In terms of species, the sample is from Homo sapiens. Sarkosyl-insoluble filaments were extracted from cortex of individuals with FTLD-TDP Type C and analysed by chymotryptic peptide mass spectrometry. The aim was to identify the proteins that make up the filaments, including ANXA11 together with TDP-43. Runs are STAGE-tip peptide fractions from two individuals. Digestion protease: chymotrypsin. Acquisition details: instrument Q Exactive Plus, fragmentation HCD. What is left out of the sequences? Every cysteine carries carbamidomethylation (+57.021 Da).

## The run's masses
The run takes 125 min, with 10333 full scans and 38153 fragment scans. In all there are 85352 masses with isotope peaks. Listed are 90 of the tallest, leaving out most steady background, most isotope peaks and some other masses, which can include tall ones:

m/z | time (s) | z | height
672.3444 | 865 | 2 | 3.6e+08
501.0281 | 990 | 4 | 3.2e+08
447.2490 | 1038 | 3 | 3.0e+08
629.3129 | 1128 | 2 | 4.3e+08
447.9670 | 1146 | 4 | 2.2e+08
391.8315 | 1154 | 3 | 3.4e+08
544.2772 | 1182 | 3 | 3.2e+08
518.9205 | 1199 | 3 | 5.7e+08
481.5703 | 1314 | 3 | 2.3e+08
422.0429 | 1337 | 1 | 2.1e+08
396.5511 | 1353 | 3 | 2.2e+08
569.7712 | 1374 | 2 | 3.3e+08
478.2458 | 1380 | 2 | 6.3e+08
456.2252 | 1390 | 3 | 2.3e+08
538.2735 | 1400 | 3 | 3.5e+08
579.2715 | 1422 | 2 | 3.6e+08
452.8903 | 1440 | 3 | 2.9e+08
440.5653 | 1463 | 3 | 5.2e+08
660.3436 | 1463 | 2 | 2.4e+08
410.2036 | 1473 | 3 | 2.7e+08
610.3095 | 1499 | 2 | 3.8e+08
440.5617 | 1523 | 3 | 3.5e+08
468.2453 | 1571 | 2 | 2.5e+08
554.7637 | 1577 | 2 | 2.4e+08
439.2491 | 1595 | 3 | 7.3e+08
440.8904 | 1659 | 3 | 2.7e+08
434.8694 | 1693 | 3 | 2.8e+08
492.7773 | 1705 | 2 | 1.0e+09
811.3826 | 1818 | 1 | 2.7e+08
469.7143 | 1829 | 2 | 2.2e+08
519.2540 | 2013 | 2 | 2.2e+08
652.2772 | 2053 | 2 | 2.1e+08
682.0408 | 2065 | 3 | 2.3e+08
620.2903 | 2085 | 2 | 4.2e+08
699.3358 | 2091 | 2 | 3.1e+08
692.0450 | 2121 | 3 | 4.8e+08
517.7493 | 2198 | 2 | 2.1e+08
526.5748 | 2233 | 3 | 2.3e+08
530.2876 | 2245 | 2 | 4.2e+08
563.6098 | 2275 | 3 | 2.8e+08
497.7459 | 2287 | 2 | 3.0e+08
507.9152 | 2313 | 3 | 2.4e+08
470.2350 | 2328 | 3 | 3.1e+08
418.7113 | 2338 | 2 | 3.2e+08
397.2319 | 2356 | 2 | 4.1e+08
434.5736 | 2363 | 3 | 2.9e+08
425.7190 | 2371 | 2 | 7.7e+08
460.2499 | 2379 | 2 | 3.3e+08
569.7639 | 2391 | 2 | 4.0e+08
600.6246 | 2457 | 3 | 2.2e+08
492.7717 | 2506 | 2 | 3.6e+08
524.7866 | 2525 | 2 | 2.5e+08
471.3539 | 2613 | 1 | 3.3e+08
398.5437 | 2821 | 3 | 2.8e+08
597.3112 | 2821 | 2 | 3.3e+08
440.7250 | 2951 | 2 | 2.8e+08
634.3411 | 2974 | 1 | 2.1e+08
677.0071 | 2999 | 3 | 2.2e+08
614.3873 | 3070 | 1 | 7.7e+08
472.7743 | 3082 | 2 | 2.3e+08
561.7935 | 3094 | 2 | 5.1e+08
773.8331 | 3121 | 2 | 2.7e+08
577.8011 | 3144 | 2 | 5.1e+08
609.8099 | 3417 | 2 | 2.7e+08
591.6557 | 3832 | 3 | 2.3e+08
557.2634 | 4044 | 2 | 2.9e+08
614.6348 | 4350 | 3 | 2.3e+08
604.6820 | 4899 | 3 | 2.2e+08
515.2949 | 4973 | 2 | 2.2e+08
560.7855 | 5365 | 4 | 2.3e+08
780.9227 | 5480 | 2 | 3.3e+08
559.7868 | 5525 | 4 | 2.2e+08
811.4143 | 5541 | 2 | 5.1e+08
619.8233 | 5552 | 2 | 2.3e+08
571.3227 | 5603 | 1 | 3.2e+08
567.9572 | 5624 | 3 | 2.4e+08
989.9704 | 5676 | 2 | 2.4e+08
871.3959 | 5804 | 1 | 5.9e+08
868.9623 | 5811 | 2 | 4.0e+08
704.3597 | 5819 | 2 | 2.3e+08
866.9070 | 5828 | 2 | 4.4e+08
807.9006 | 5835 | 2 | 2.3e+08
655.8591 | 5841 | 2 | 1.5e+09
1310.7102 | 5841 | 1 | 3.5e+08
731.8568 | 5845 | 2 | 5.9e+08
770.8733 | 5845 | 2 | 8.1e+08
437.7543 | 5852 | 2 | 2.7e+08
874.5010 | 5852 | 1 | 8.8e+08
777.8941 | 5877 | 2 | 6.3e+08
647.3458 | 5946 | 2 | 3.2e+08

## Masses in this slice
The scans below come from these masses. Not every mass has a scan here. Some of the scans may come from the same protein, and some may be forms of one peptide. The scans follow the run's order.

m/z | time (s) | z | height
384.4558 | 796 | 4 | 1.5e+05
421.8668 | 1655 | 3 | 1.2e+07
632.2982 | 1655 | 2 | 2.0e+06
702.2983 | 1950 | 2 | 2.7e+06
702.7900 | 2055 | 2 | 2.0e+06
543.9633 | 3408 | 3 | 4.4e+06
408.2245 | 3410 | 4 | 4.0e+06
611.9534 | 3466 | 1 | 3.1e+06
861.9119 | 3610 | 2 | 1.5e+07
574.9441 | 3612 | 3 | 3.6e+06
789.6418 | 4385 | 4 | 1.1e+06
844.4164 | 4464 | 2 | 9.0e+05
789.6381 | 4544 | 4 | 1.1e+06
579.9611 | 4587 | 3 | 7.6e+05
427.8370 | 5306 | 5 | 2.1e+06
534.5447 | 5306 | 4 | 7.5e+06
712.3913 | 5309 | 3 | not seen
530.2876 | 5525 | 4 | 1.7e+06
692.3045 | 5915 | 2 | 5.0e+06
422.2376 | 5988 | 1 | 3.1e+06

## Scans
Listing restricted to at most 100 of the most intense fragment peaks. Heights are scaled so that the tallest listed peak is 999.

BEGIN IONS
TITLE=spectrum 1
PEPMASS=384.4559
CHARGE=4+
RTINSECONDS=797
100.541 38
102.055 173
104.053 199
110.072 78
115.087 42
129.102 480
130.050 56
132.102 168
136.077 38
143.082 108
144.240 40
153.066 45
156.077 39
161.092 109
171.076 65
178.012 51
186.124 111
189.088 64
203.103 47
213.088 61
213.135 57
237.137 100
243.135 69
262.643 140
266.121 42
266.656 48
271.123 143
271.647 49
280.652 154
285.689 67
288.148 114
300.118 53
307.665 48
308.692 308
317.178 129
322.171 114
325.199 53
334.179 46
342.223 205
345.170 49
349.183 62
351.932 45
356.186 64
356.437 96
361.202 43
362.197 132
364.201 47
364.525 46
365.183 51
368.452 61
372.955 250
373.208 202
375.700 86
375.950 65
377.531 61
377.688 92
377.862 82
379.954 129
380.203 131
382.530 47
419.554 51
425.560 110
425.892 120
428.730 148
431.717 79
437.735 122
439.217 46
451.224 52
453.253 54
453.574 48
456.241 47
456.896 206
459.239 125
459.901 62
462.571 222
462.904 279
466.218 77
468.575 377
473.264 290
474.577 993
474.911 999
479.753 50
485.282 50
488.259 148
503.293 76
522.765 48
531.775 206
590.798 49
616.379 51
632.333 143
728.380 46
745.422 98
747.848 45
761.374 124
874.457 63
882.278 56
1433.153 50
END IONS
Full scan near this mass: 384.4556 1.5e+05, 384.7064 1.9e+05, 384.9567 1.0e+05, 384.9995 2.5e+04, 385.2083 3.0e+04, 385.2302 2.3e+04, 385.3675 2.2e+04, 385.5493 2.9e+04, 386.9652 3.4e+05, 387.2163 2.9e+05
Assignments:
mz,ion
132.102,y1 +L
616.379,y5
308.692,y5++
745.422,y6 +E
373.208,y6++
874.457,y7 +E
437.735,y7++
488.259,y8++ +T
531.775,y9++ +S
288.148,b2 +MR
345.170,b3 +G
473.264,b4 +K
237.137,b4++
280.652,b5++ +S
425.560,b11+++
468.575,b12+++ +E
243.135,y2-H2O
428.730,y7-H2O++
522.765,y9-H2O++
271.123,b2-NH3
456.241,b4-NH3
271.647,b5-H2O++
322.171,b6-H2O++
317.178,a3
379.954,prec-H2O++++
380.203,prec-NH3++++
342.223,int RGK
485.282,int EARK
102.055,imm. E
104.053,imm. M
425.892,b11+++ isotope
Ranking:
1) MRGKSTEEARKEL, 99%

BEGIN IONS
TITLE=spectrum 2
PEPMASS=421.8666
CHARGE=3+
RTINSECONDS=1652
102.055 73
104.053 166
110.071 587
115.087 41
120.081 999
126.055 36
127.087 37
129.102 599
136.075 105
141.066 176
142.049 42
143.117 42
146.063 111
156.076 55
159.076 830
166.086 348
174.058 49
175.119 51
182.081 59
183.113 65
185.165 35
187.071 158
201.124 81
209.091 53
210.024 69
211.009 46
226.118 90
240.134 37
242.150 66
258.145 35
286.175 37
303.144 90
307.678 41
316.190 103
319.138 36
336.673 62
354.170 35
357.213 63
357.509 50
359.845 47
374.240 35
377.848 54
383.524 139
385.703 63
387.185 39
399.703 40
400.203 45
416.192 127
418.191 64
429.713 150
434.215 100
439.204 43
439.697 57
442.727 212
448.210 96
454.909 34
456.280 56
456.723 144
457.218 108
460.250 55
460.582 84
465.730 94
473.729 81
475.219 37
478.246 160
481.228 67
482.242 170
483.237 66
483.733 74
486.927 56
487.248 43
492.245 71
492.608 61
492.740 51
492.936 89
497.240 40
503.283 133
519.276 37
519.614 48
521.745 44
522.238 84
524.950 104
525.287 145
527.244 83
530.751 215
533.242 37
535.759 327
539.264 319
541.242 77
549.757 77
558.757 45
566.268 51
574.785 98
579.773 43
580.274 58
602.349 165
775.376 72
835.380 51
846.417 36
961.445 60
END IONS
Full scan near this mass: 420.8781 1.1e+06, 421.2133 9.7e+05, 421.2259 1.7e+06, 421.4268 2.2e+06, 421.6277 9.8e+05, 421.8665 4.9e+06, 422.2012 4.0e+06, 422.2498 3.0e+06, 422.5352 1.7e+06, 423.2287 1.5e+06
Assignments:
mz,ion
166.086,y1 +F
303.144,y2 +H
835.380,y6
418.191,y6++
482.242,y7++ +K
539.264,y8++ +N
359.845,y8+++
574.785,y9++ +A
383.524,y9+++
187.071,b2 +DA
961.445,b8
481.228,b8++
549.757,b9++ +H
473.729,y7-NH3++
530.751,y8-NH3++
566.268,y9-NH3++
541.242,b9-NH3++
159.076,a2
416.192,prec-NH3+++
533.242,int DRFN
110.071,imm. H
120.081,imm. F
Ranking:
1) DANKDRFNHF, 99%

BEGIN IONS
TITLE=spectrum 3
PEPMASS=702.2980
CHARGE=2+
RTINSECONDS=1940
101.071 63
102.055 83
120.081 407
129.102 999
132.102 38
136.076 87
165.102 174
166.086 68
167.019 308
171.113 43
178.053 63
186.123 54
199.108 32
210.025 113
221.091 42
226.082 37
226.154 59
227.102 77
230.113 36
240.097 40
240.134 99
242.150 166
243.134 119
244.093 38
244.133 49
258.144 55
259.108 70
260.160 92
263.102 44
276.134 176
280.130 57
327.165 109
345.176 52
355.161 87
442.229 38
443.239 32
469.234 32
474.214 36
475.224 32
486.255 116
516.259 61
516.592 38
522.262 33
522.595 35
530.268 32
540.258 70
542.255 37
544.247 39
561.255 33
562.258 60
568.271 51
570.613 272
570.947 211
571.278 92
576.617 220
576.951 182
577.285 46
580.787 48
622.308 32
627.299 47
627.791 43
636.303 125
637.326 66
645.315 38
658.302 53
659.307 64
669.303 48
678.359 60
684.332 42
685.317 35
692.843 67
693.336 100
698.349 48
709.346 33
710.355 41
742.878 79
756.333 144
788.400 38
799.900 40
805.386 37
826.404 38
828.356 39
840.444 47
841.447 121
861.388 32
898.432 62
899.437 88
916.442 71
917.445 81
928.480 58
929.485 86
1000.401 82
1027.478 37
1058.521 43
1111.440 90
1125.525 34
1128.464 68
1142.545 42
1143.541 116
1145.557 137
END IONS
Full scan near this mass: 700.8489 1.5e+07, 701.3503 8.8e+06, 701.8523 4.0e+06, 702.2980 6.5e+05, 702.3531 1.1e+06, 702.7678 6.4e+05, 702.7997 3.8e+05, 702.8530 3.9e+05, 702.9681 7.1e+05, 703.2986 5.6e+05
Assignments:
mz,ion
568.271,y5
828.356,y7 +ME
1000.401,y9 +GD
1128.464,y10 +Q
276.134,b2 +FQ
1111.440,y10-NH3
259.108,b2-NH3
101.071,imm. Q
102.055,imm. E
120.081,imm. F
136.076,imm. Y
Ranking:
1) FQQGDMESNGKY, 90%

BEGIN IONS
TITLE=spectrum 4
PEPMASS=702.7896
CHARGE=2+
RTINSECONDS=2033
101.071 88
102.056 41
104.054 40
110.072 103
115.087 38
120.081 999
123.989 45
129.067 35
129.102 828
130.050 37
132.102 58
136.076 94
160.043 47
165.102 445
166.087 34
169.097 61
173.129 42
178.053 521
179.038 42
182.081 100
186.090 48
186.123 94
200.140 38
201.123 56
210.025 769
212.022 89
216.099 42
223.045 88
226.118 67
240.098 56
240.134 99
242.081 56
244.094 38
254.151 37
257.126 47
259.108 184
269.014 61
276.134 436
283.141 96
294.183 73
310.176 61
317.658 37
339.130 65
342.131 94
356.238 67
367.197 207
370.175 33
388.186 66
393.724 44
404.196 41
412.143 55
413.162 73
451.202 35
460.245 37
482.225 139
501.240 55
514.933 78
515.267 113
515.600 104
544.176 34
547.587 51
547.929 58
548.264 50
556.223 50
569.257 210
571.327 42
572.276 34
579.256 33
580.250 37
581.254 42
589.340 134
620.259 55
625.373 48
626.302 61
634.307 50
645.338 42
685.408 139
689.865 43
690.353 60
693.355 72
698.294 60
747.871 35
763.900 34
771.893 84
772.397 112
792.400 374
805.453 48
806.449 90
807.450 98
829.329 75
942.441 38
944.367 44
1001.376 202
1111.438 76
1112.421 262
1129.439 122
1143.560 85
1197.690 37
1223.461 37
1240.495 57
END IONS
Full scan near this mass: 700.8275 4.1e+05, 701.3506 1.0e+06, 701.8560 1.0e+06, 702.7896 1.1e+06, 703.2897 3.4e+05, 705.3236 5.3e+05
Compared with scan 3, the neutral mass is about 0.98 Da heavier. Recurring here: that scan's b2. Moved by the same mass: that scan's y5 to 569.257, y7 to 829.329, y9 to 1001.376, y10 to 1129.439.
Assignments:
mz,ion
182.081,y1 +Y
310.176,y2 +K
367.197,y3 +G
482.225,y4 +N(+0.98)
569.257,y5 +S
698.294,y6 +E
829.329,y7 +M
944.367,y8 +D
1001.376,y9 +G
1129.439,y10 +Q
276.134,b2 +FQ
404.196,b3 +Q
1111.438,y10-H2O
1112.421,y10-NH3
556.223,y10-H2O++
1240.495,y11-NH3
620.259,y11-H2O++
259.108,b2-NH3
101.071,imm. Q
102.056,imm. E
104.054,imm. M
120.081,imm. F
136.076,imm. Y
Ranking:
1) FQQGDMESN(+0.98)GKY, 99%

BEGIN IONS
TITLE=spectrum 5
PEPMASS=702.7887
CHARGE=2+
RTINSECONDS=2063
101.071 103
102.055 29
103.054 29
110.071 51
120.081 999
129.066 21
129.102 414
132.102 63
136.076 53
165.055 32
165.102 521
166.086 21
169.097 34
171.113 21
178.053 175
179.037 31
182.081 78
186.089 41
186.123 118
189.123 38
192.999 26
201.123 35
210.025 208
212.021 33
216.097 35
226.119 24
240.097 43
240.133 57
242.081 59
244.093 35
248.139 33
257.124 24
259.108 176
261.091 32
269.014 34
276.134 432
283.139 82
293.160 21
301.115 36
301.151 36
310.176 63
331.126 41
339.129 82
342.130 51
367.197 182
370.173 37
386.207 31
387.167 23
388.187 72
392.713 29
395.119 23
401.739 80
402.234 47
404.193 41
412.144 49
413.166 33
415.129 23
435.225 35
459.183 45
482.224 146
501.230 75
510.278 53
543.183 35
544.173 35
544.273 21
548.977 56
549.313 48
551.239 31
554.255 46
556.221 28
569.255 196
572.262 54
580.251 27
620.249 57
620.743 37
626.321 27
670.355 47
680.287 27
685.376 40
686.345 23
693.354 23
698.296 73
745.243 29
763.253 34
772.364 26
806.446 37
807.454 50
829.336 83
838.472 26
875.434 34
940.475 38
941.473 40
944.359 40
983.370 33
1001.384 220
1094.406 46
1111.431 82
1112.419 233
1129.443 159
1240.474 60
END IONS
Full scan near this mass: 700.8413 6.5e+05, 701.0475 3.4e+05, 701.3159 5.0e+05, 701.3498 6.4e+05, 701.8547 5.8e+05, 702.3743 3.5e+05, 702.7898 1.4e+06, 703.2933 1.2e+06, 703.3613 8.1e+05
Same precursor as scan 4. The peaks in common include that scan's y3, y4, y5, y6, y7, y8, y9 and y10.
Assignments:
mz,ion
182.081,y1 +Y
310.176,y2 +K
367.197,y3 +G
482.224,y4 +N(+0.98)
569.255,y5 +S
698.296,y6 +E
829.336,y7 +M
944.359,y8 +D
1001.384,y9 +G
1129.443,y10 +Q
276.134,b2 +FQ
404.193,b3 +Q
551.239,y5-H2O
680.287,y6-H2O
983.370,y9-H2O
1111.431,y10-H2O
1112.419,y10-NH3
556.221,y10-H2O++
1240.474,y11-NH3
620.249,y11-H2O++
620.743,y11-NH3++
259.108,b2-NH3
387.167,b3-NH3
248.139,a2
186.123,int GK
257.124,int QQ
261.091,int ME
301.115,int QGD
301.151,int N(+0.98)GK
101.071,imm. Q
102.055,imm. E
120.081,imm. F
136.076,imm. Y
Ranking:
1) FQQGDMESN(+0.98)GKY, 99%

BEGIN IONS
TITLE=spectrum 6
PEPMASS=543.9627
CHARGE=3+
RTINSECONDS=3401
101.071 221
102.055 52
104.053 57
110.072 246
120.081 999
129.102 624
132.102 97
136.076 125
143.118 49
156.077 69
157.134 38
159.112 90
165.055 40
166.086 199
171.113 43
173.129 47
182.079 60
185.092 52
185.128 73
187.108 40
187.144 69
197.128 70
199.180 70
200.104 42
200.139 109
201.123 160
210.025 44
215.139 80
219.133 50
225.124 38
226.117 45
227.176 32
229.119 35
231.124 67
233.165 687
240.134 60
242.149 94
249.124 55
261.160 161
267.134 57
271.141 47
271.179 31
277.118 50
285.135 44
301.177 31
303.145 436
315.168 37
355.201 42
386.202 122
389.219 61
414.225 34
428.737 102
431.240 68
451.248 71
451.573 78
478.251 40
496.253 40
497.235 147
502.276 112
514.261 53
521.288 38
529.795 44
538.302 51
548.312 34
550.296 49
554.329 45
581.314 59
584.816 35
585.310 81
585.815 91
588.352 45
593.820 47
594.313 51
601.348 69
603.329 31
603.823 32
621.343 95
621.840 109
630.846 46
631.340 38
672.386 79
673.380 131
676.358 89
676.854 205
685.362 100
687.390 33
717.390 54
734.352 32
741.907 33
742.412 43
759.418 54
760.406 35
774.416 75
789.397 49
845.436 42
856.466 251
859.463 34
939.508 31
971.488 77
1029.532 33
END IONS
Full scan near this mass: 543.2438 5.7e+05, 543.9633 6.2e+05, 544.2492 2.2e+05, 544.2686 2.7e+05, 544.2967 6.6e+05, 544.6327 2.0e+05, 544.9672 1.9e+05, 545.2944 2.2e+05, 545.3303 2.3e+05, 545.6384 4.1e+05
Assignments:
mz,ion
166.086,y1 +F
303.145,y2 +H
431.240,y3 +K
502.276,y4 +A
601.348,y5 +V
301.177,y5++
672.386,y6 +A
759.418,y7 +S
856.466,y8 +P
428.737,y8++
971.488,y9 +D
550.296,y10++ +K
585.815,y11++ +A
621.343,y12++ +A
685.362,y13++ +Q
741.907,y14++ +L
261.160,b2 +FL
389.219,b3 +Q
774.416,b7
1029.532,b10 +PSA
285.135,y2-H2O
676.358,y13-H2O++
676.854,y13-NH3++
514.261,b5-NH3
233.165,a2
143.118,int AV-CO
171.113,int AV
185.092,int PS
200.104,int QA
200.139,int AK
242.149,int LQ
271.141,int QAA
271.179,int AAK
315.168,int AKD
386.202,int AAKD
554.329,int PSAVAK
101.071,imm. Q
110.072,imm. H
120.081,imm. F
621.840,y12++ isotope
742.412,y14++ isotope
Ranking:
1) FLQAAKDPSAVAKHF, 99%

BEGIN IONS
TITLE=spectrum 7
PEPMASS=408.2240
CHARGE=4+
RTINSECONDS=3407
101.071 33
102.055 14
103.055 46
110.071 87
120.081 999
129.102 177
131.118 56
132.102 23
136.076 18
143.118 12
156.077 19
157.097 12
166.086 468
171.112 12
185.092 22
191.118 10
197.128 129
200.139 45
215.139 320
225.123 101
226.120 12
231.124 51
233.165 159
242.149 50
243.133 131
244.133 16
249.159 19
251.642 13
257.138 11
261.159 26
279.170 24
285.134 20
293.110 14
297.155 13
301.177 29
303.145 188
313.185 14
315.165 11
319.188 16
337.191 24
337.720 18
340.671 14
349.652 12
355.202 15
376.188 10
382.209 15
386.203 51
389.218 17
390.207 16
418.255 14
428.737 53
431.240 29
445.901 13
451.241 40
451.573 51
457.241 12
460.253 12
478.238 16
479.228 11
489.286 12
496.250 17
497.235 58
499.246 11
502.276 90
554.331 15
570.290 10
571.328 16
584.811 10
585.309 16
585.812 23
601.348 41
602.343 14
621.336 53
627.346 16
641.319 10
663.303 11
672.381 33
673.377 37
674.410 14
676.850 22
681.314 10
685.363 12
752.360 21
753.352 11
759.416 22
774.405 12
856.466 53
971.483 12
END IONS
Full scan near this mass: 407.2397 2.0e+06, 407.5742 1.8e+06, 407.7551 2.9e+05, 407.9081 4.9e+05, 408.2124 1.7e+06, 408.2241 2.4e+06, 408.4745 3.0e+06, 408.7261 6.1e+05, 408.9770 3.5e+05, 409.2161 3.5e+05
The same neutral mass as scan 6, in a different charge state and at about the same time. Shared peaks include scan 6's y5++, y6, y7, y8, y8++, y11++, y12++ and y13++.
Assignments:
mz,ion
166.086,y1 +F
303.145,y2 +H
431.240,y3 +K
502.276,y4 +A
251.642,y4++
601.348,y5 +V
301.177,y5++
672.381,y6 +A
759.416,y7 +S
856.466,y8 +P
428.737,y8++
585.812,y11++ +AKD
621.336,y12++ +A
685.363,y13++ +Q
457.241,y13+++
261.159,b2 +FL
389.218,b3 +Q
460.253,b4 +A
285.134,y2-H2O
676.850,y13-NH3++
233.165,a2
143.118,int AV-CO
157.097,int PS-CO
171.112,int AV
185.092,int PS
200.139,int AK
242.149,int LQ
313.185,int LQA
315.165,int AKD
386.203,int AAKD
554.331,int PSAVAK
101.071,imm. Q
110.071,imm. H
120.081,imm. F
Ranking:
1) FLQAAKDPSAVAKHF, 99%

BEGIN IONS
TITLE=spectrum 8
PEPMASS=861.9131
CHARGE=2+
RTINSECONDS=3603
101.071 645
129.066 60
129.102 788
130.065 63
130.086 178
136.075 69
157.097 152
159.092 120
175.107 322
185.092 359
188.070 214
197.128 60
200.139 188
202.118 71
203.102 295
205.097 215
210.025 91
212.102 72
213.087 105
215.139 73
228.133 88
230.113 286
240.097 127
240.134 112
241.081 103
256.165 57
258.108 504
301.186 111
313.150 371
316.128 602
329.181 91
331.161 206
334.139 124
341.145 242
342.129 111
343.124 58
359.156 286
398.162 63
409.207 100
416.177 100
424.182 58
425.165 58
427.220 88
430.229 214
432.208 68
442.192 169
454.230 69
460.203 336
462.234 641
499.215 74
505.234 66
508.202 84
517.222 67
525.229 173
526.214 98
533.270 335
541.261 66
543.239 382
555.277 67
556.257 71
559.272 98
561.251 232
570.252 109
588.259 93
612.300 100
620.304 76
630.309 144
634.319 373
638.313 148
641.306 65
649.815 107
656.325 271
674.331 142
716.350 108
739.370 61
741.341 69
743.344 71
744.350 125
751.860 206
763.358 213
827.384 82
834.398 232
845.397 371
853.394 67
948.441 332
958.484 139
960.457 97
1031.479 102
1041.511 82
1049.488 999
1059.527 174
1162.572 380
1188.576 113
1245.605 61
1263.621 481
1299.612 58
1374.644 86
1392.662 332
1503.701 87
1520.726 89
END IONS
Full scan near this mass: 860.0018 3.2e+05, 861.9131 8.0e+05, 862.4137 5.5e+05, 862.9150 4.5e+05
Assignments:
mz,ion
205.097,y1 +W
334.139,y2 +E
462.234,y3 +K
533.270,y4 +A
634.319,y5 +T
763.358,y6 +E
834.398,y7 +A
948.441,y8 +N
1049.488,y9 +T
1162.572,y10 +I
1263.621,y11 +T
1392.662,y12 +E
1520.726,y13 +Q
203.102,b2 +TT
331.161,b3 +Q
460.203,b4 +E
561.251,b5 +T
674.331,b6 +I
960.457,b9 +TNA
316.128,y2-H2O
1031.479,y9-H2O
1245.605,y11-H2O
1374.644,y12-H2O
1503.701,y13-NH3
751.860,y13-H2O++
185.092,b2-H2O
313.150,b3-H2O
442.192,b4-H2O
543.239,b5-H2O
656.325,b6-H2O
175.107,a2
432.208,a4
853.394,prec-NH3++
197.128,int TI-H2O
200.139,int AK
202.118,int TQ-CO
212.102,int TQ-H2O
215.139,int TI
230.113,int TQ
240.097,int QE-H2O
258.108,int QE
301.186,int TAK
329.181,int ITN
341.145,int TQE-H2O
359.156,int TQE
416.177,int TNAE
430.229,int TITN
101.071,imm. Q
159.092,imm. W
Ranking:
1) TTQETITNAETAKEW, 99%

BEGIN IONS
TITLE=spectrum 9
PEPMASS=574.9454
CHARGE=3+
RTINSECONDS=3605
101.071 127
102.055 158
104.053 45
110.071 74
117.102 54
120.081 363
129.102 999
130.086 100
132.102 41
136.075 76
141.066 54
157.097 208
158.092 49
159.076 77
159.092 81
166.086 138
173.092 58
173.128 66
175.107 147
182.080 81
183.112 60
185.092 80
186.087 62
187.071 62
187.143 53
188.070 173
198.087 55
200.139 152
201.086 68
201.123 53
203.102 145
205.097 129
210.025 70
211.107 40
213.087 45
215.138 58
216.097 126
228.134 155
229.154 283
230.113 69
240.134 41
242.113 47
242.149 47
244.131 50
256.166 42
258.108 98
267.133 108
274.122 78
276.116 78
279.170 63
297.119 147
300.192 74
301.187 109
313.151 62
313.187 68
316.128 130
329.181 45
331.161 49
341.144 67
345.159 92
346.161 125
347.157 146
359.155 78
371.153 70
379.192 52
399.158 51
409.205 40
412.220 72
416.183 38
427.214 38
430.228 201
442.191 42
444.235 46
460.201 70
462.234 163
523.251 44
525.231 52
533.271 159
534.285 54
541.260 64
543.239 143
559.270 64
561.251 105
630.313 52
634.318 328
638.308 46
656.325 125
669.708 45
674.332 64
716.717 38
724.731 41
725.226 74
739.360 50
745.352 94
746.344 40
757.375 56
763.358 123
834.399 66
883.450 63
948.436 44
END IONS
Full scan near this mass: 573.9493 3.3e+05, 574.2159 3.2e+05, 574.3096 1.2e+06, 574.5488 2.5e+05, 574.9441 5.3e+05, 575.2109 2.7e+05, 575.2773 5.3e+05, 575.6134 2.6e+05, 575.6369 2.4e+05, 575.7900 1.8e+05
The same neutral mass as scan 8, in a different charge state and at about the same time. The peaks in common include that scan's b6, y1, y3, y4, y5, y6, y7 and y8.
Assignments:
mz,ion
205.097,y1 +W
462.234,y3 +KE
533.271,y4 +A
634.318,y5 +T
763.358,y6 +E
834.399,y7 +A
948.436,y8 +N
541.260,y14+++
203.102,b2 +TT
331.161,b3 +Q
460.201,b4 +E
561.251,b5 +T
674.332,b6 +I
316.128,y2-H2O
745.352,y6-H2O
185.092,b2-H2O
313.151,b3-H2O
442.191,b4-H2O
543.239,b5-H2O
656.325,b6-H2O
757.375,b7-H2O
175.107,a2
301.187,int TAK
329.181,int ITN
341.144,int TQE-H2O
359.155,int TQE
430.228,int TITN
101.071,imm. Q
102.055,imm. E
159.092,imm. W
Ranking:
1) TTQETITNAETAKEW, 99%

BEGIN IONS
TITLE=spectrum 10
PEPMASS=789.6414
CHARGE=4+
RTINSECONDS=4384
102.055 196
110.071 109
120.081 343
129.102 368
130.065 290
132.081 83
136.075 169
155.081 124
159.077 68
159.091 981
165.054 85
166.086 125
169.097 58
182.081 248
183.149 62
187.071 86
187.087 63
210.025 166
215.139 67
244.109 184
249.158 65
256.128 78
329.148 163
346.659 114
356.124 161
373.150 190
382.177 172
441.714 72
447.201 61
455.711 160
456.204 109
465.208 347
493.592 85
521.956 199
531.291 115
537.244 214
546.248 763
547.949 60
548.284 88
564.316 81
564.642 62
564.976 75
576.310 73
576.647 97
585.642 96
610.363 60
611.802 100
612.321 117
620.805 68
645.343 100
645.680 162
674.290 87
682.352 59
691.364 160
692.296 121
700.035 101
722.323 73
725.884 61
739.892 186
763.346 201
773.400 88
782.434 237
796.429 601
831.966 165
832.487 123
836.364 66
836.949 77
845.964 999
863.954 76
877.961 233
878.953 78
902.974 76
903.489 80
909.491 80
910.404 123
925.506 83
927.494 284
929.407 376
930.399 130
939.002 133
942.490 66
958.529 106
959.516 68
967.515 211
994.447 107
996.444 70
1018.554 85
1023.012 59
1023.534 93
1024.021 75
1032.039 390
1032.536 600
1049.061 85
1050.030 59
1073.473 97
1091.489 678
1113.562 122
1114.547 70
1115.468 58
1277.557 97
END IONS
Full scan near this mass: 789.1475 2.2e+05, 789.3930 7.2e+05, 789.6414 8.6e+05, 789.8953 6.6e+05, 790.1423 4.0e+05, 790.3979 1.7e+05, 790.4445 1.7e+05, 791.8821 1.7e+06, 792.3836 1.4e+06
Assignments:
mz,ion
182.081,y1 +Y
329.148,y2 +F
537.244,y4 +HA
722.323,y6 +GQ
836.364,y7 +N
994.447,y9 +GT
1091.489,y10 +P
546.248,y10++
1277.557,y12 +GE
215.139,b2 +IT
958.529,b9
612.321,b11++ +HQ
691.364,b13++ +TG
739.892,b14++ +P
493.592,b14+++
796.429,b15++ +I
531.291,b15+++
845.964,b16++ +V
564.316,b16+++
939.002,b17++ +W
967.515,b18++ +G
645.343,b18+++
1032.039,b19++ +E
773.400,b22+++ +PGT
382.177,y3-H2O
1073.473,y10-H2O
682.352,b13-H2O++
836.949,b16-H2O++
1023.534,b19-NH3++
155.081,int GP
159.077,int GT
187.071,int GE
244.109,int WG
256.128,int TGP
373.150,int WGE
102.055,imm. E
110.071,imm. H
120.081,imm. F
136.075,imm. Y
159.091,imm. W
645.680,b18+++ isotope
1032.536,b19++ isotope
Ranking:
1) ITKSGTRVDHQTGPIVWGEPGTNGQHAFY with an M+2 precursor, 99%

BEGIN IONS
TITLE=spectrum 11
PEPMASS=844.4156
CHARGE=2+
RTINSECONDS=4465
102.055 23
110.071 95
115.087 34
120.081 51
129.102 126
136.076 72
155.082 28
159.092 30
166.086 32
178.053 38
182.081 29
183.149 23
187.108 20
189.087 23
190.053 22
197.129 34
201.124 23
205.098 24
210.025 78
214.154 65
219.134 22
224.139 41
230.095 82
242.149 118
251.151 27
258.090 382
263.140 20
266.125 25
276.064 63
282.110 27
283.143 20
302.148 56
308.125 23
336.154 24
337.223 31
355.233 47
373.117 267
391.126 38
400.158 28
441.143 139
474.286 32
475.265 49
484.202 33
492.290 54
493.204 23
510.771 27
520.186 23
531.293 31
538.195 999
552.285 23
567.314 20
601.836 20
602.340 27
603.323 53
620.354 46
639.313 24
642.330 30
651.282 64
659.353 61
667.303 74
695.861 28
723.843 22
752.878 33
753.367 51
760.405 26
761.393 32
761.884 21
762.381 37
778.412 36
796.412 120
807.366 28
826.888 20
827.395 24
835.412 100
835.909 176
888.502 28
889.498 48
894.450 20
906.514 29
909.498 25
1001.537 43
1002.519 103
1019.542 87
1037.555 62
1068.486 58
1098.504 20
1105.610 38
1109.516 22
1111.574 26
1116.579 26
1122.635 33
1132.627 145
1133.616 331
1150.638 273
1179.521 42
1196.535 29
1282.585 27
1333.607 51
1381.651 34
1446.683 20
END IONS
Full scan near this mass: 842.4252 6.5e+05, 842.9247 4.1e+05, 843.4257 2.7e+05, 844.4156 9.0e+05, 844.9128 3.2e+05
Assignments:
mz,ion
166.086,y1 +F
441.143,y3 +CD
538.195,y4 +P
651.282,y5 +I
1068.486,y9
1196.535,y10 +Q
1333.607,y11 +H
667.303,y11++
1446.683,y12 +I
723.843,y12++
242.149,b2 +QL
355.233,b3 +I
492.290,b4 +H
620.354,b5 +Q
778.412,b7 +GT
906.514,b8 +K
1037.555,b9 +M
1150.638,b10 +I
761.884,b13++ +PCD
520.186,y4-H2O
1179.521,y10-NH3
224.139,b2-H2O
337.223,b3-H2O
474.286,b4-H2O
475.265,b4-NH3
602.340,b5-H2O
603.323,b5-NH3
659.353,b6-H2O
760.405,b7-H2O
761.393,b7-NH3
888.502,b8-H2O
889.498,b8-NH3
1019.542,b9-H2O
510.771,b9-NH3++
1132.627,b10-H2O
1133.616,b10-NH3
567.314,b10-NH3++
695.861,b12-NH3++
752.878,b13-H2O++
753.367,b13-NH3++
214.154,a2
835.412,prec-H2O++
835.909,prec-NH3++
230.095,int PC-CO
251.151,int IH
258.090,int PC
266.125,int HQ
276.064,int CD
373.117,int PCD
110.071,imm. H
120.081,imm. F
762.381,b13++ isotope
Ranking:
1) QLIHQGTKMIPCDF, 99%

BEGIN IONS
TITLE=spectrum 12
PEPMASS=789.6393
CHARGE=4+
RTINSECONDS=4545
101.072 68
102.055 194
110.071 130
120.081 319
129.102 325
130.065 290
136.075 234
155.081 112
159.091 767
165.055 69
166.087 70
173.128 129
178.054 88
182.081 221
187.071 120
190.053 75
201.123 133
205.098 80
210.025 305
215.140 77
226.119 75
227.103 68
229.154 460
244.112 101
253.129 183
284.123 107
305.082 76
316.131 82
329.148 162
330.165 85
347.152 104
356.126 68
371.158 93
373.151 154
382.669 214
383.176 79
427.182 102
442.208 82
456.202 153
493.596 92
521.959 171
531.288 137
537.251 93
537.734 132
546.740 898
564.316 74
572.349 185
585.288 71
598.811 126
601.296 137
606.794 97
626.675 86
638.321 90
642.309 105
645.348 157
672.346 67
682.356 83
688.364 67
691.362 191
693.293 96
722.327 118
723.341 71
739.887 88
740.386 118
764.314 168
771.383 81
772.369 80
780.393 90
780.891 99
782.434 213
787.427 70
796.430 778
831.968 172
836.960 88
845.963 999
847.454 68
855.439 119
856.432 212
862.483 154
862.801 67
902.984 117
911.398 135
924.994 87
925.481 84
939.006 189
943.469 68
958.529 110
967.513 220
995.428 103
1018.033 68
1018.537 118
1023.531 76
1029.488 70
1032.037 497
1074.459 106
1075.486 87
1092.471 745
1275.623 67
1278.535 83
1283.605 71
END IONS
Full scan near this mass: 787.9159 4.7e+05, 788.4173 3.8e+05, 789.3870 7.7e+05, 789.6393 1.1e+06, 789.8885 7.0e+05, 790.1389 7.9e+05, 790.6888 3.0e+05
Assignments:
mz,ion
182.081,y1 +Y
329.148,y2 +F
537.251,y4 +HA
722.327,y6 +GQ
995.428,y9 +GTN(+0.98)
1092.471,y10 +P
546.740,y10++
1278.535,y12 +GE
215.140,b2 +IT
958.529,b9
691.362,b13++
739.887,b14++ +P
493.596,b14+++
796.430,b15++ +I
531.288,b15+++
845.963,b16++ +V
564.316,b16+++
939.006,b17++ +W
967.513,b18++ +G
645.348,b18+++
1032.037,b19++ +E
688.364,b19+++
1074.459,y10-H2O
537.734,y10-H2O++
682.356,b13-H2O++
787.427,b15-H2O++
836.960,b16-H2O++
1023.531,b19-NH3++
155.081,int GP
187.071,int GE
227.103,int EP
284.123,int GEP
371.158,int PGTN(+0.98)
373.151,int WGE
101.072,imm. Q
102.055,imm. E
110.071,imm. H
120.081,imm. F
136.075,imm. Y
159.091,imm. W
740.386,b14++ isotope
Ranking:
1) ITKSGTRVDHQTGPIVWGEPGTN(+0.98)GQHAFY with an M+1 precursor, 90%

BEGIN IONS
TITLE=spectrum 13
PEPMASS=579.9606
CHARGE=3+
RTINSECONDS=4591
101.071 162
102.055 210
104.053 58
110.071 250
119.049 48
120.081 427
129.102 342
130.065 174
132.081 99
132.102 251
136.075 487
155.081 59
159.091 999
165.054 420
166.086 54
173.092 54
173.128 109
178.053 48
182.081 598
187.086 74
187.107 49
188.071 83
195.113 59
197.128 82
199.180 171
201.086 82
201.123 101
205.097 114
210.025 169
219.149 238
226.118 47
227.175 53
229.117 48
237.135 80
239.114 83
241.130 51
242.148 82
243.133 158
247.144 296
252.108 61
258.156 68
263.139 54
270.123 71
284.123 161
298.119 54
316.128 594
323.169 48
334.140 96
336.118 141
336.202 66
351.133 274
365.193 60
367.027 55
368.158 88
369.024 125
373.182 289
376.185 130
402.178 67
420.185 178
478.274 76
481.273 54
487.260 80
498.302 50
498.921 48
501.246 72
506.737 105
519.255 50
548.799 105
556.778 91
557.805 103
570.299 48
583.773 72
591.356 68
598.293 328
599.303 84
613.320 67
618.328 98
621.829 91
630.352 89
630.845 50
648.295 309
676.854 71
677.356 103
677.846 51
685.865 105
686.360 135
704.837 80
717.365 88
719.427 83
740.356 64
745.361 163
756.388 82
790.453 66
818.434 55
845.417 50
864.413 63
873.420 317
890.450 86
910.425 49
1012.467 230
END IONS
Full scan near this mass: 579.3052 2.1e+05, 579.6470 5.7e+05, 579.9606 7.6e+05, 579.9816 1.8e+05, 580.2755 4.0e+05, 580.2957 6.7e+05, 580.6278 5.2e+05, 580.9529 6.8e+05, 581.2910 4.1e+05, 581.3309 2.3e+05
Assignments:
mz,ion
182.081,y1 +Y
368.158,y2 +W
258.156,b2 +TR
373.182,b3 +D
598.293,b5 +PQ
745.361,b6 +F
873.420,b7 +Q
557.805,b9++ +KL
621.829,b10++ +Q
685.865,b11++ +Q
241.130,b2-NH3
548.799,b9-H2O++
613.320,b10-NH3++
676.854,b11-H2O++
570.299,a5
717.365,a6
498.302,int QKLQ
501.246,int PQFQ
101.071,imm. Q
120.081,imm. F
136.075,imm. Y
159.091,imm. W
677.356,b11-H2O++ isotope
Ranking:
1) TRDPQFQKLQQWY, 99%
Likely interfering peptide: LINHLQAESIVVHTY/3 at m/z 579.65, with b2 227.175, y3 420.185, b4 478.274, y4 519.255, b5 591.356, y5 618.328, b7 790.453, y7 818.434

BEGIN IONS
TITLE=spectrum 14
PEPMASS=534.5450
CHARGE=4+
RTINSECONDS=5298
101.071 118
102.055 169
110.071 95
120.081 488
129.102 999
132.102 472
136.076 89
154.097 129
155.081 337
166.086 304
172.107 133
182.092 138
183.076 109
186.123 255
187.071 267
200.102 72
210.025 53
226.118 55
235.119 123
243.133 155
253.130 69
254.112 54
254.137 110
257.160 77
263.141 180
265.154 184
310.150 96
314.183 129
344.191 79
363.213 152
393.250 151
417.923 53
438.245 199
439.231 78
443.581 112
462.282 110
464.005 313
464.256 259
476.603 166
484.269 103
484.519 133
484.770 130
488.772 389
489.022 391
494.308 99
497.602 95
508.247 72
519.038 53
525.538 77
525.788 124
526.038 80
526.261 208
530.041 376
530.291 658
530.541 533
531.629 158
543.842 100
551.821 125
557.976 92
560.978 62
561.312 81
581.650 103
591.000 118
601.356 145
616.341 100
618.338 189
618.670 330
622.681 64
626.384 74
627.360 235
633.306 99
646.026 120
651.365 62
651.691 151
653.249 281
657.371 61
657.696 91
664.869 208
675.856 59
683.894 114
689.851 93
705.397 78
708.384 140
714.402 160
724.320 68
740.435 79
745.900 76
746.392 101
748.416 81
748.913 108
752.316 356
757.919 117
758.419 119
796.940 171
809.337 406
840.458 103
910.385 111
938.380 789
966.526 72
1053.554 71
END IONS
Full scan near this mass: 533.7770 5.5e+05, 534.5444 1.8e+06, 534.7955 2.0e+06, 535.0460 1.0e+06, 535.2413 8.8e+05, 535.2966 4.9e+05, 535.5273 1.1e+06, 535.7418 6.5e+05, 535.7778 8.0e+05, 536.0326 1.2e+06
Assignments:
mz,ion
166.086,y1 +F
265.154,y2 +V
393.250,y3 +K
627.360,y5 +PH
314.183,y5++
626.384,y10++
417.923,y10+++
683.894,y11++ +D
748.416,y12++ +E
796.940,y13++ +P
531.629,y13+++
840.458,y14++ +S
646.026,y17+++ +AGK
484.770,y17++++
200.102,b2 +QA
657.371,b18+++
182.092,b2-H2O
183.076,b2-NH3
253.130,b3-H2O
254.112,b3-NH3
310.150,b4-H2O
438.245,b5-H2O
439.231,b5-NH3
526.261,b6-NH3
263.141,b6-H2O++
633.306,b12-NH3++
689.851,b13-NH3++
745.900,b14-H2O++
746.392,b14-NH3++
101.071,a1
172.107,a2
530.041,prec-H2O++++
530.291,prec-NH3++++
257.160,int AGK
344.191,int AGKS
363.213,int PHK
462.282,int PHKV
102.055,imm. E
110.071,imm. H
120.081,imm. F
530.541,prec-NH3++++ isotope
748.913,y12++ isotope
Ranking:
1) QAAGKSPEDLERLLPHKVF, 99%

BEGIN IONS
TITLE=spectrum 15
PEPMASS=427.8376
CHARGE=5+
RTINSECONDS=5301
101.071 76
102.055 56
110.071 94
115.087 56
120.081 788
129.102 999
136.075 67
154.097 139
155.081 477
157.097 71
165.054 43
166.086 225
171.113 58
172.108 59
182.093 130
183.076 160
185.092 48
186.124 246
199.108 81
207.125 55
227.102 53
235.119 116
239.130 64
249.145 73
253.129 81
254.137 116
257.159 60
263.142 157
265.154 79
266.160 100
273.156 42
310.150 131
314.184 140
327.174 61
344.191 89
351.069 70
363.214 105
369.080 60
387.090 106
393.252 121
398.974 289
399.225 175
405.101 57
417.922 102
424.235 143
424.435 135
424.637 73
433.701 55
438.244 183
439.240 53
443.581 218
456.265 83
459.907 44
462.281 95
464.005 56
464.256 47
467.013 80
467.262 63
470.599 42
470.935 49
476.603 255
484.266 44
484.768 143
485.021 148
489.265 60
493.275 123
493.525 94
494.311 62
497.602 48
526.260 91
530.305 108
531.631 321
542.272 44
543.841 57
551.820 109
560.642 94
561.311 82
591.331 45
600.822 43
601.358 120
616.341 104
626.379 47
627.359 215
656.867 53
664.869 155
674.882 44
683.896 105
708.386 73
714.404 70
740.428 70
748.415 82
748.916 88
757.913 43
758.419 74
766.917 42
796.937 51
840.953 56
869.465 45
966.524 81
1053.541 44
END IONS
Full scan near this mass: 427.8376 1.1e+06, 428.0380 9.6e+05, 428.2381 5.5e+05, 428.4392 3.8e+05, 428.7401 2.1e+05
The same neutral mass as scan 14, in a different charge state and at about the same time. Shared peaks include scan 14's y5, y5++, y10++, y10+++, y11++, y12++, y13++ and y13+++.
Assignments:
mz,ion
166.086,y1 +F
265.154,y2 +V
393.252,y3 +K
530.305,y4 +H
627.359,y5 +P
314.184,y5++
626.379,y10++
417.922,y10+++
683.896,y11++ +D
748.415,y12++ +E
796.937,y13++ +P
531.631,y13+++
560.642,y14+++ +S
674.882,y11-H2O++
182.093,b2-H2O
183.076,b2-NH3
253.129,b3-H2O
310.150,b4-H2O
438.244,b5-H2O
526.260,b6-NH3
263.142,b6-H2O++
433.701,b9-H2O++
101.071,a1
172.108,a2
424.235,prec-H2O^5
424.435,prec-NH3^5
257.159,int AGK
273.156,int GKS
344.191,int AGKS
363.214,int PHK
462.281,int PHKV
102.055,imm. E
110.071,imm. H
120.081,imm. F
424.637,prec-NH3^5 isotope
748.916,y12++ isotope
Ranking:
1) QAAGKSPEDLERLLPHKVF, 99%

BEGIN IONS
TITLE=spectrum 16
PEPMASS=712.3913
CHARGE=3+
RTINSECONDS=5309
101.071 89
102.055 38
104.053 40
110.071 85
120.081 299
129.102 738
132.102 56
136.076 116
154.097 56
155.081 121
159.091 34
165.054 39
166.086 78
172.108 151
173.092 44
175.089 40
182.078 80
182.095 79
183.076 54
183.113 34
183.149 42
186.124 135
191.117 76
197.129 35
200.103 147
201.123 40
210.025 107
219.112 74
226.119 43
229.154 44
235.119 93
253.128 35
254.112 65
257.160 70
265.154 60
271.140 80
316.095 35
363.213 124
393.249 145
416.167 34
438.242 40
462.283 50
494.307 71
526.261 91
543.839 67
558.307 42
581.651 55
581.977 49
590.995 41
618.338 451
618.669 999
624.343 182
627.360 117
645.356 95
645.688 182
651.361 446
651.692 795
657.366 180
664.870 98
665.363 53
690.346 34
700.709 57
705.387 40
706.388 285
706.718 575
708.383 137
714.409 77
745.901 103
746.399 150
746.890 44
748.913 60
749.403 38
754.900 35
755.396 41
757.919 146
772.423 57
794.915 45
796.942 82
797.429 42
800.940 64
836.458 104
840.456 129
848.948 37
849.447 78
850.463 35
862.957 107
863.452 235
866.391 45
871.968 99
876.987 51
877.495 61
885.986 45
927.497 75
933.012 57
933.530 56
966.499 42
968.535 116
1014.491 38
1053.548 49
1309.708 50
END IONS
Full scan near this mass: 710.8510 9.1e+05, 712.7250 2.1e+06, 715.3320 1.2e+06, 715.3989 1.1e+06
Same neutral mass as scan 15, at another charge and at about the same time. The peaks in common include scan 15's y1, y2, y3, y5 and y13++.
Assignments:
mz,ion
166.086,y1 +F
265.154,y2 +V
393.249,y3 +K
197.129,y3++
627.360,y5 +PH
796.942,y13++
840.456,y14++ +S
933.012,y16++ +GK
968.535,y17++ +A
200.103,b2 +QA
271.140,b3 +A
754.900,b14++
871.968,b16++ +PH
182.095,b2-H2O
183.076,b2-NH3
253.128,b3-H2O
254.112,b3-NH3
438.242,b5-H2O
526.261,b6-NH3
866.391,b9-H2O
745.901,b14-H2O++
746.399,b14-NH3++
794.915,b15-NH3++
862.957,b16-H2O++
863.452,b16-NH3++
927.497,b17-NH3++
101.071,a1
172.108,a2
706.388,prec-H2O+++
706.718,prec-NH3+++
257.160,int AGK
363.213,int PHK
462.283,int PHKV
102.055,imm. E
110.071,imm. H
120.081,imm. F
755.396,b14++ isotope
Ranking:
1) QAAGKSPEDLERLLPHKVF, 90%

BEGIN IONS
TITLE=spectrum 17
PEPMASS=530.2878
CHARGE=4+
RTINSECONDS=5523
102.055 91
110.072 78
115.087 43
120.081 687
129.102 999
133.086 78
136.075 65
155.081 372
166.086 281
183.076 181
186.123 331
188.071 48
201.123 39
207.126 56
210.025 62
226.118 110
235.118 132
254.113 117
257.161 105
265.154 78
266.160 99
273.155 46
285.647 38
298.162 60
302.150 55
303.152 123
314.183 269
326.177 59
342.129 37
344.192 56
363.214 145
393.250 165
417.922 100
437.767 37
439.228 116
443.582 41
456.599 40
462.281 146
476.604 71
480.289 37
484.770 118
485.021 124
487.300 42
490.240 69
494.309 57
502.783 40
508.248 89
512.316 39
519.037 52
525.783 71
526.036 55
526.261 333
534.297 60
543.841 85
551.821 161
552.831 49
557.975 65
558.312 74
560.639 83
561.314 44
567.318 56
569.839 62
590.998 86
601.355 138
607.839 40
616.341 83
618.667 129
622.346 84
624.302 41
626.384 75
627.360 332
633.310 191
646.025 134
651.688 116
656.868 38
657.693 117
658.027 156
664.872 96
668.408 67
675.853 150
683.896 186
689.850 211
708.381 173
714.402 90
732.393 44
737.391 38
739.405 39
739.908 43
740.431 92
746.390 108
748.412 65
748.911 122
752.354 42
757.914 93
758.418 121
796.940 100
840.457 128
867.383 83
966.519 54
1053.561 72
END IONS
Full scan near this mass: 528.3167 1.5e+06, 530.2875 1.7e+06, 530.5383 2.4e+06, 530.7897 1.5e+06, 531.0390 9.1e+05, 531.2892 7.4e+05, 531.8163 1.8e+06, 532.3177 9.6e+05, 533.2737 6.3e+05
Against scan 14, the neutral mass is about 17.03 Da lighter. Shared peaks include that scan's y10++, y10+++, y11++, y12++, y13++, y14++, y17+++ and y17++++. Shifted by that mass, divided by the ion's charge: scan 14's b2 to 183.076, b18+++ to 651.688.
Assignments:
mz,ion
166.086,y1 +F
265.154,y2 +V
393.250,y3 +K
627.360,y5 +PH
314.183,y5++
569.839,y9++
626.384,y10++ +L
417.922,y10+++
683.896,y11++ +D
748.412,y12++ +E
796.940,y13++ +P
840.457,y14++ +S
560.639,y14+++
622.346,y16+++ +GK
646.025,y17+++ +A
484.770,y17++++
183.076,b2 +(-17.03)-QA
254.113,b3 +A
439.228,b5 +GK
526.261,b6 +S
752.354,b8 +PE
867.383,b9 +D
633.310,b12++ +LER
689.850,b13++ +L
746.390,b14++ +L
618.667,b17+++ +PHK
651.688,b18+++ +V
739.405,y12-H2O++
739.908,y12-NH3++
508.248,b6-H2O
303.152,b7-H2O++
624.302,b12-H2O++
737.391,b14-H2O++
155.081,a2
226.118,a3
525.783,prec-H2O++++
526.036,prec-NH3++++
186.123,int GK
235.118,int PH
257.161,int AGK
266.160,int HK
273.155,int GKS
342.129,int PED
344.192,int AGKS
363.214,int PHK
462.281,int PHKV
512.316,int LERL
102.055,imm. E
110.072,imm. H
120.081,imm. F
485.021,y17++++ isotope
Ranking:
1) (-17.03)-QAAGKSPEDLERLLPHKVF, 99%

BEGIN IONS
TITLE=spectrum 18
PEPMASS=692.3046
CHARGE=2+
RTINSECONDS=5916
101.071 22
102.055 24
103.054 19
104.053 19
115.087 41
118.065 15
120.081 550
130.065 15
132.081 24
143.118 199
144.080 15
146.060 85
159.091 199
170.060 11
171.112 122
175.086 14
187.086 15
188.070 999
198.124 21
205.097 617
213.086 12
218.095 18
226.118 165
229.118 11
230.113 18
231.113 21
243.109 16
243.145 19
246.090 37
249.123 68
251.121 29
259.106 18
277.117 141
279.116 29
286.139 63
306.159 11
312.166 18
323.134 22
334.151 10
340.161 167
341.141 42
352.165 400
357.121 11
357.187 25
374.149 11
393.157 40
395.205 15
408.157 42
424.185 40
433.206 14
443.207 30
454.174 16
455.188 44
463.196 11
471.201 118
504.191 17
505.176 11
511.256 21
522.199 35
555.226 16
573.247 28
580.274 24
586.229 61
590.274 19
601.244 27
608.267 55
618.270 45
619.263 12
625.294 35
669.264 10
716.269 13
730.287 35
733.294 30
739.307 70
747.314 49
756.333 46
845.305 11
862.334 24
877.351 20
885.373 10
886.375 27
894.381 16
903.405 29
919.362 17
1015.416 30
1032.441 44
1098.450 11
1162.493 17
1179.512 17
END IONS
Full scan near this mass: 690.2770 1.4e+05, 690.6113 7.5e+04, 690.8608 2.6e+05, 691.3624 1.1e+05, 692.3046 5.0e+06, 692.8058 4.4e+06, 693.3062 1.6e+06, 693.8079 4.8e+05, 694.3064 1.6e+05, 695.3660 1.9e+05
Assignments:
mz,ion
205.097,y1 +W
352.165,y2 +F
171.112,b2 +GI
286.139,b3 +D
625.294,b6 +PQN
756.333,b7 +M
903.405,b8 +F
1032.441,b9 +E
1179.512,b10 +F
187.086,y1-H2O
463.196,y3-H2O
608.267,b6-NH3
739.307,b7-NH3
886.375,b8-NH3
1015.416,b9-NH3
1162.493,b10-NH3
143.118,a2
198.124,int PQ-CO
213.086,int DP
218.095,int NM-CO
226.118,int PQ
229.118,int ID
243.109,int QN
246.090,int NM
249.123,int FE-CO
251.121,int MF-CO
259.106,int FE-H2O
277.117,int FE
279.116,int MF
340.161,int PQN
374.149,int QNM
393.157,int NMF
408.157,int MFE
424.185,int FEF
455.188,int DPQN
471.201,int PQNM
522.199,int NMFE
555.226,int MFEF
618.270,int PQNMF
747.314,int PQNMFE
101.071,imm. Q
102.055,imm. E
104.053,imm. M
120.081,imm. F
159.091,imm. W
Ranking:
1) GIDPQNMFEFW, 99%

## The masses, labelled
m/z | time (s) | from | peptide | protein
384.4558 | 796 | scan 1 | MRGKSTEEARKEL | GPI
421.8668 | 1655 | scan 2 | DANKDRFNHF | GPI
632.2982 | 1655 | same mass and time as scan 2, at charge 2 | DANKDRFNHF | GPI
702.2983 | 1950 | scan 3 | FQQGDMESNGKY | GPI
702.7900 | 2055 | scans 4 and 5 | FQQGDMESN(+0.98)GKY | GPI
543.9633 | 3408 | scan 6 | FLQAAKDPSAVAKHF | GPI
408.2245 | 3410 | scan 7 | FLQAAKDPSAVAKHF | GPI
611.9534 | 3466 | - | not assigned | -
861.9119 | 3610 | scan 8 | TTQETITNAETAKEW | GPI
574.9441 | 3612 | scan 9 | TTQETITNAETAKEW | GPI
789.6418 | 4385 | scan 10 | ITKSGTRVDHQTGPIVWGEPGTNGQHAFY with an M+2 precursor | GPI
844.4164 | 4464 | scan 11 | QLIHQGTKMIPCDF | GPI
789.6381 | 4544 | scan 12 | ITKSGTRVDHQTGPIVWGEPGTN(+0.98)GQHAFY with an M+1 precursor | GPI
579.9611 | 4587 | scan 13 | TRDPQFQKLQQWY | GPI
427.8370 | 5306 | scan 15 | QAAGKSPEDLERLLPHKVF | GPI
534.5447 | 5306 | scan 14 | QAAGKSPEDLERLLPHKVF | GPI
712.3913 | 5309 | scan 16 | QAAGKSPEDLERLLPHKVF | GPI
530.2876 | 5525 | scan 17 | (-17.03)-QAAGKSPEDLERLLPHKVF | GPI
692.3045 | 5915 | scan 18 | GIDPQNMFEFW | GPI
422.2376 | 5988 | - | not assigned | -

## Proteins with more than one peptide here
- Scans 1, 2, 3, 4, 5, 6, 7, 8, 9, 10, 11, 12, 13, 14, 15, 16, 17 and 18: 10 peptides of Glucose-6-phosphate isomerase (GPI, P06744). These scans cover residues 5-17, 31-40, 214-243, 257-267, 352-406 and 437-468 of its 558 residues.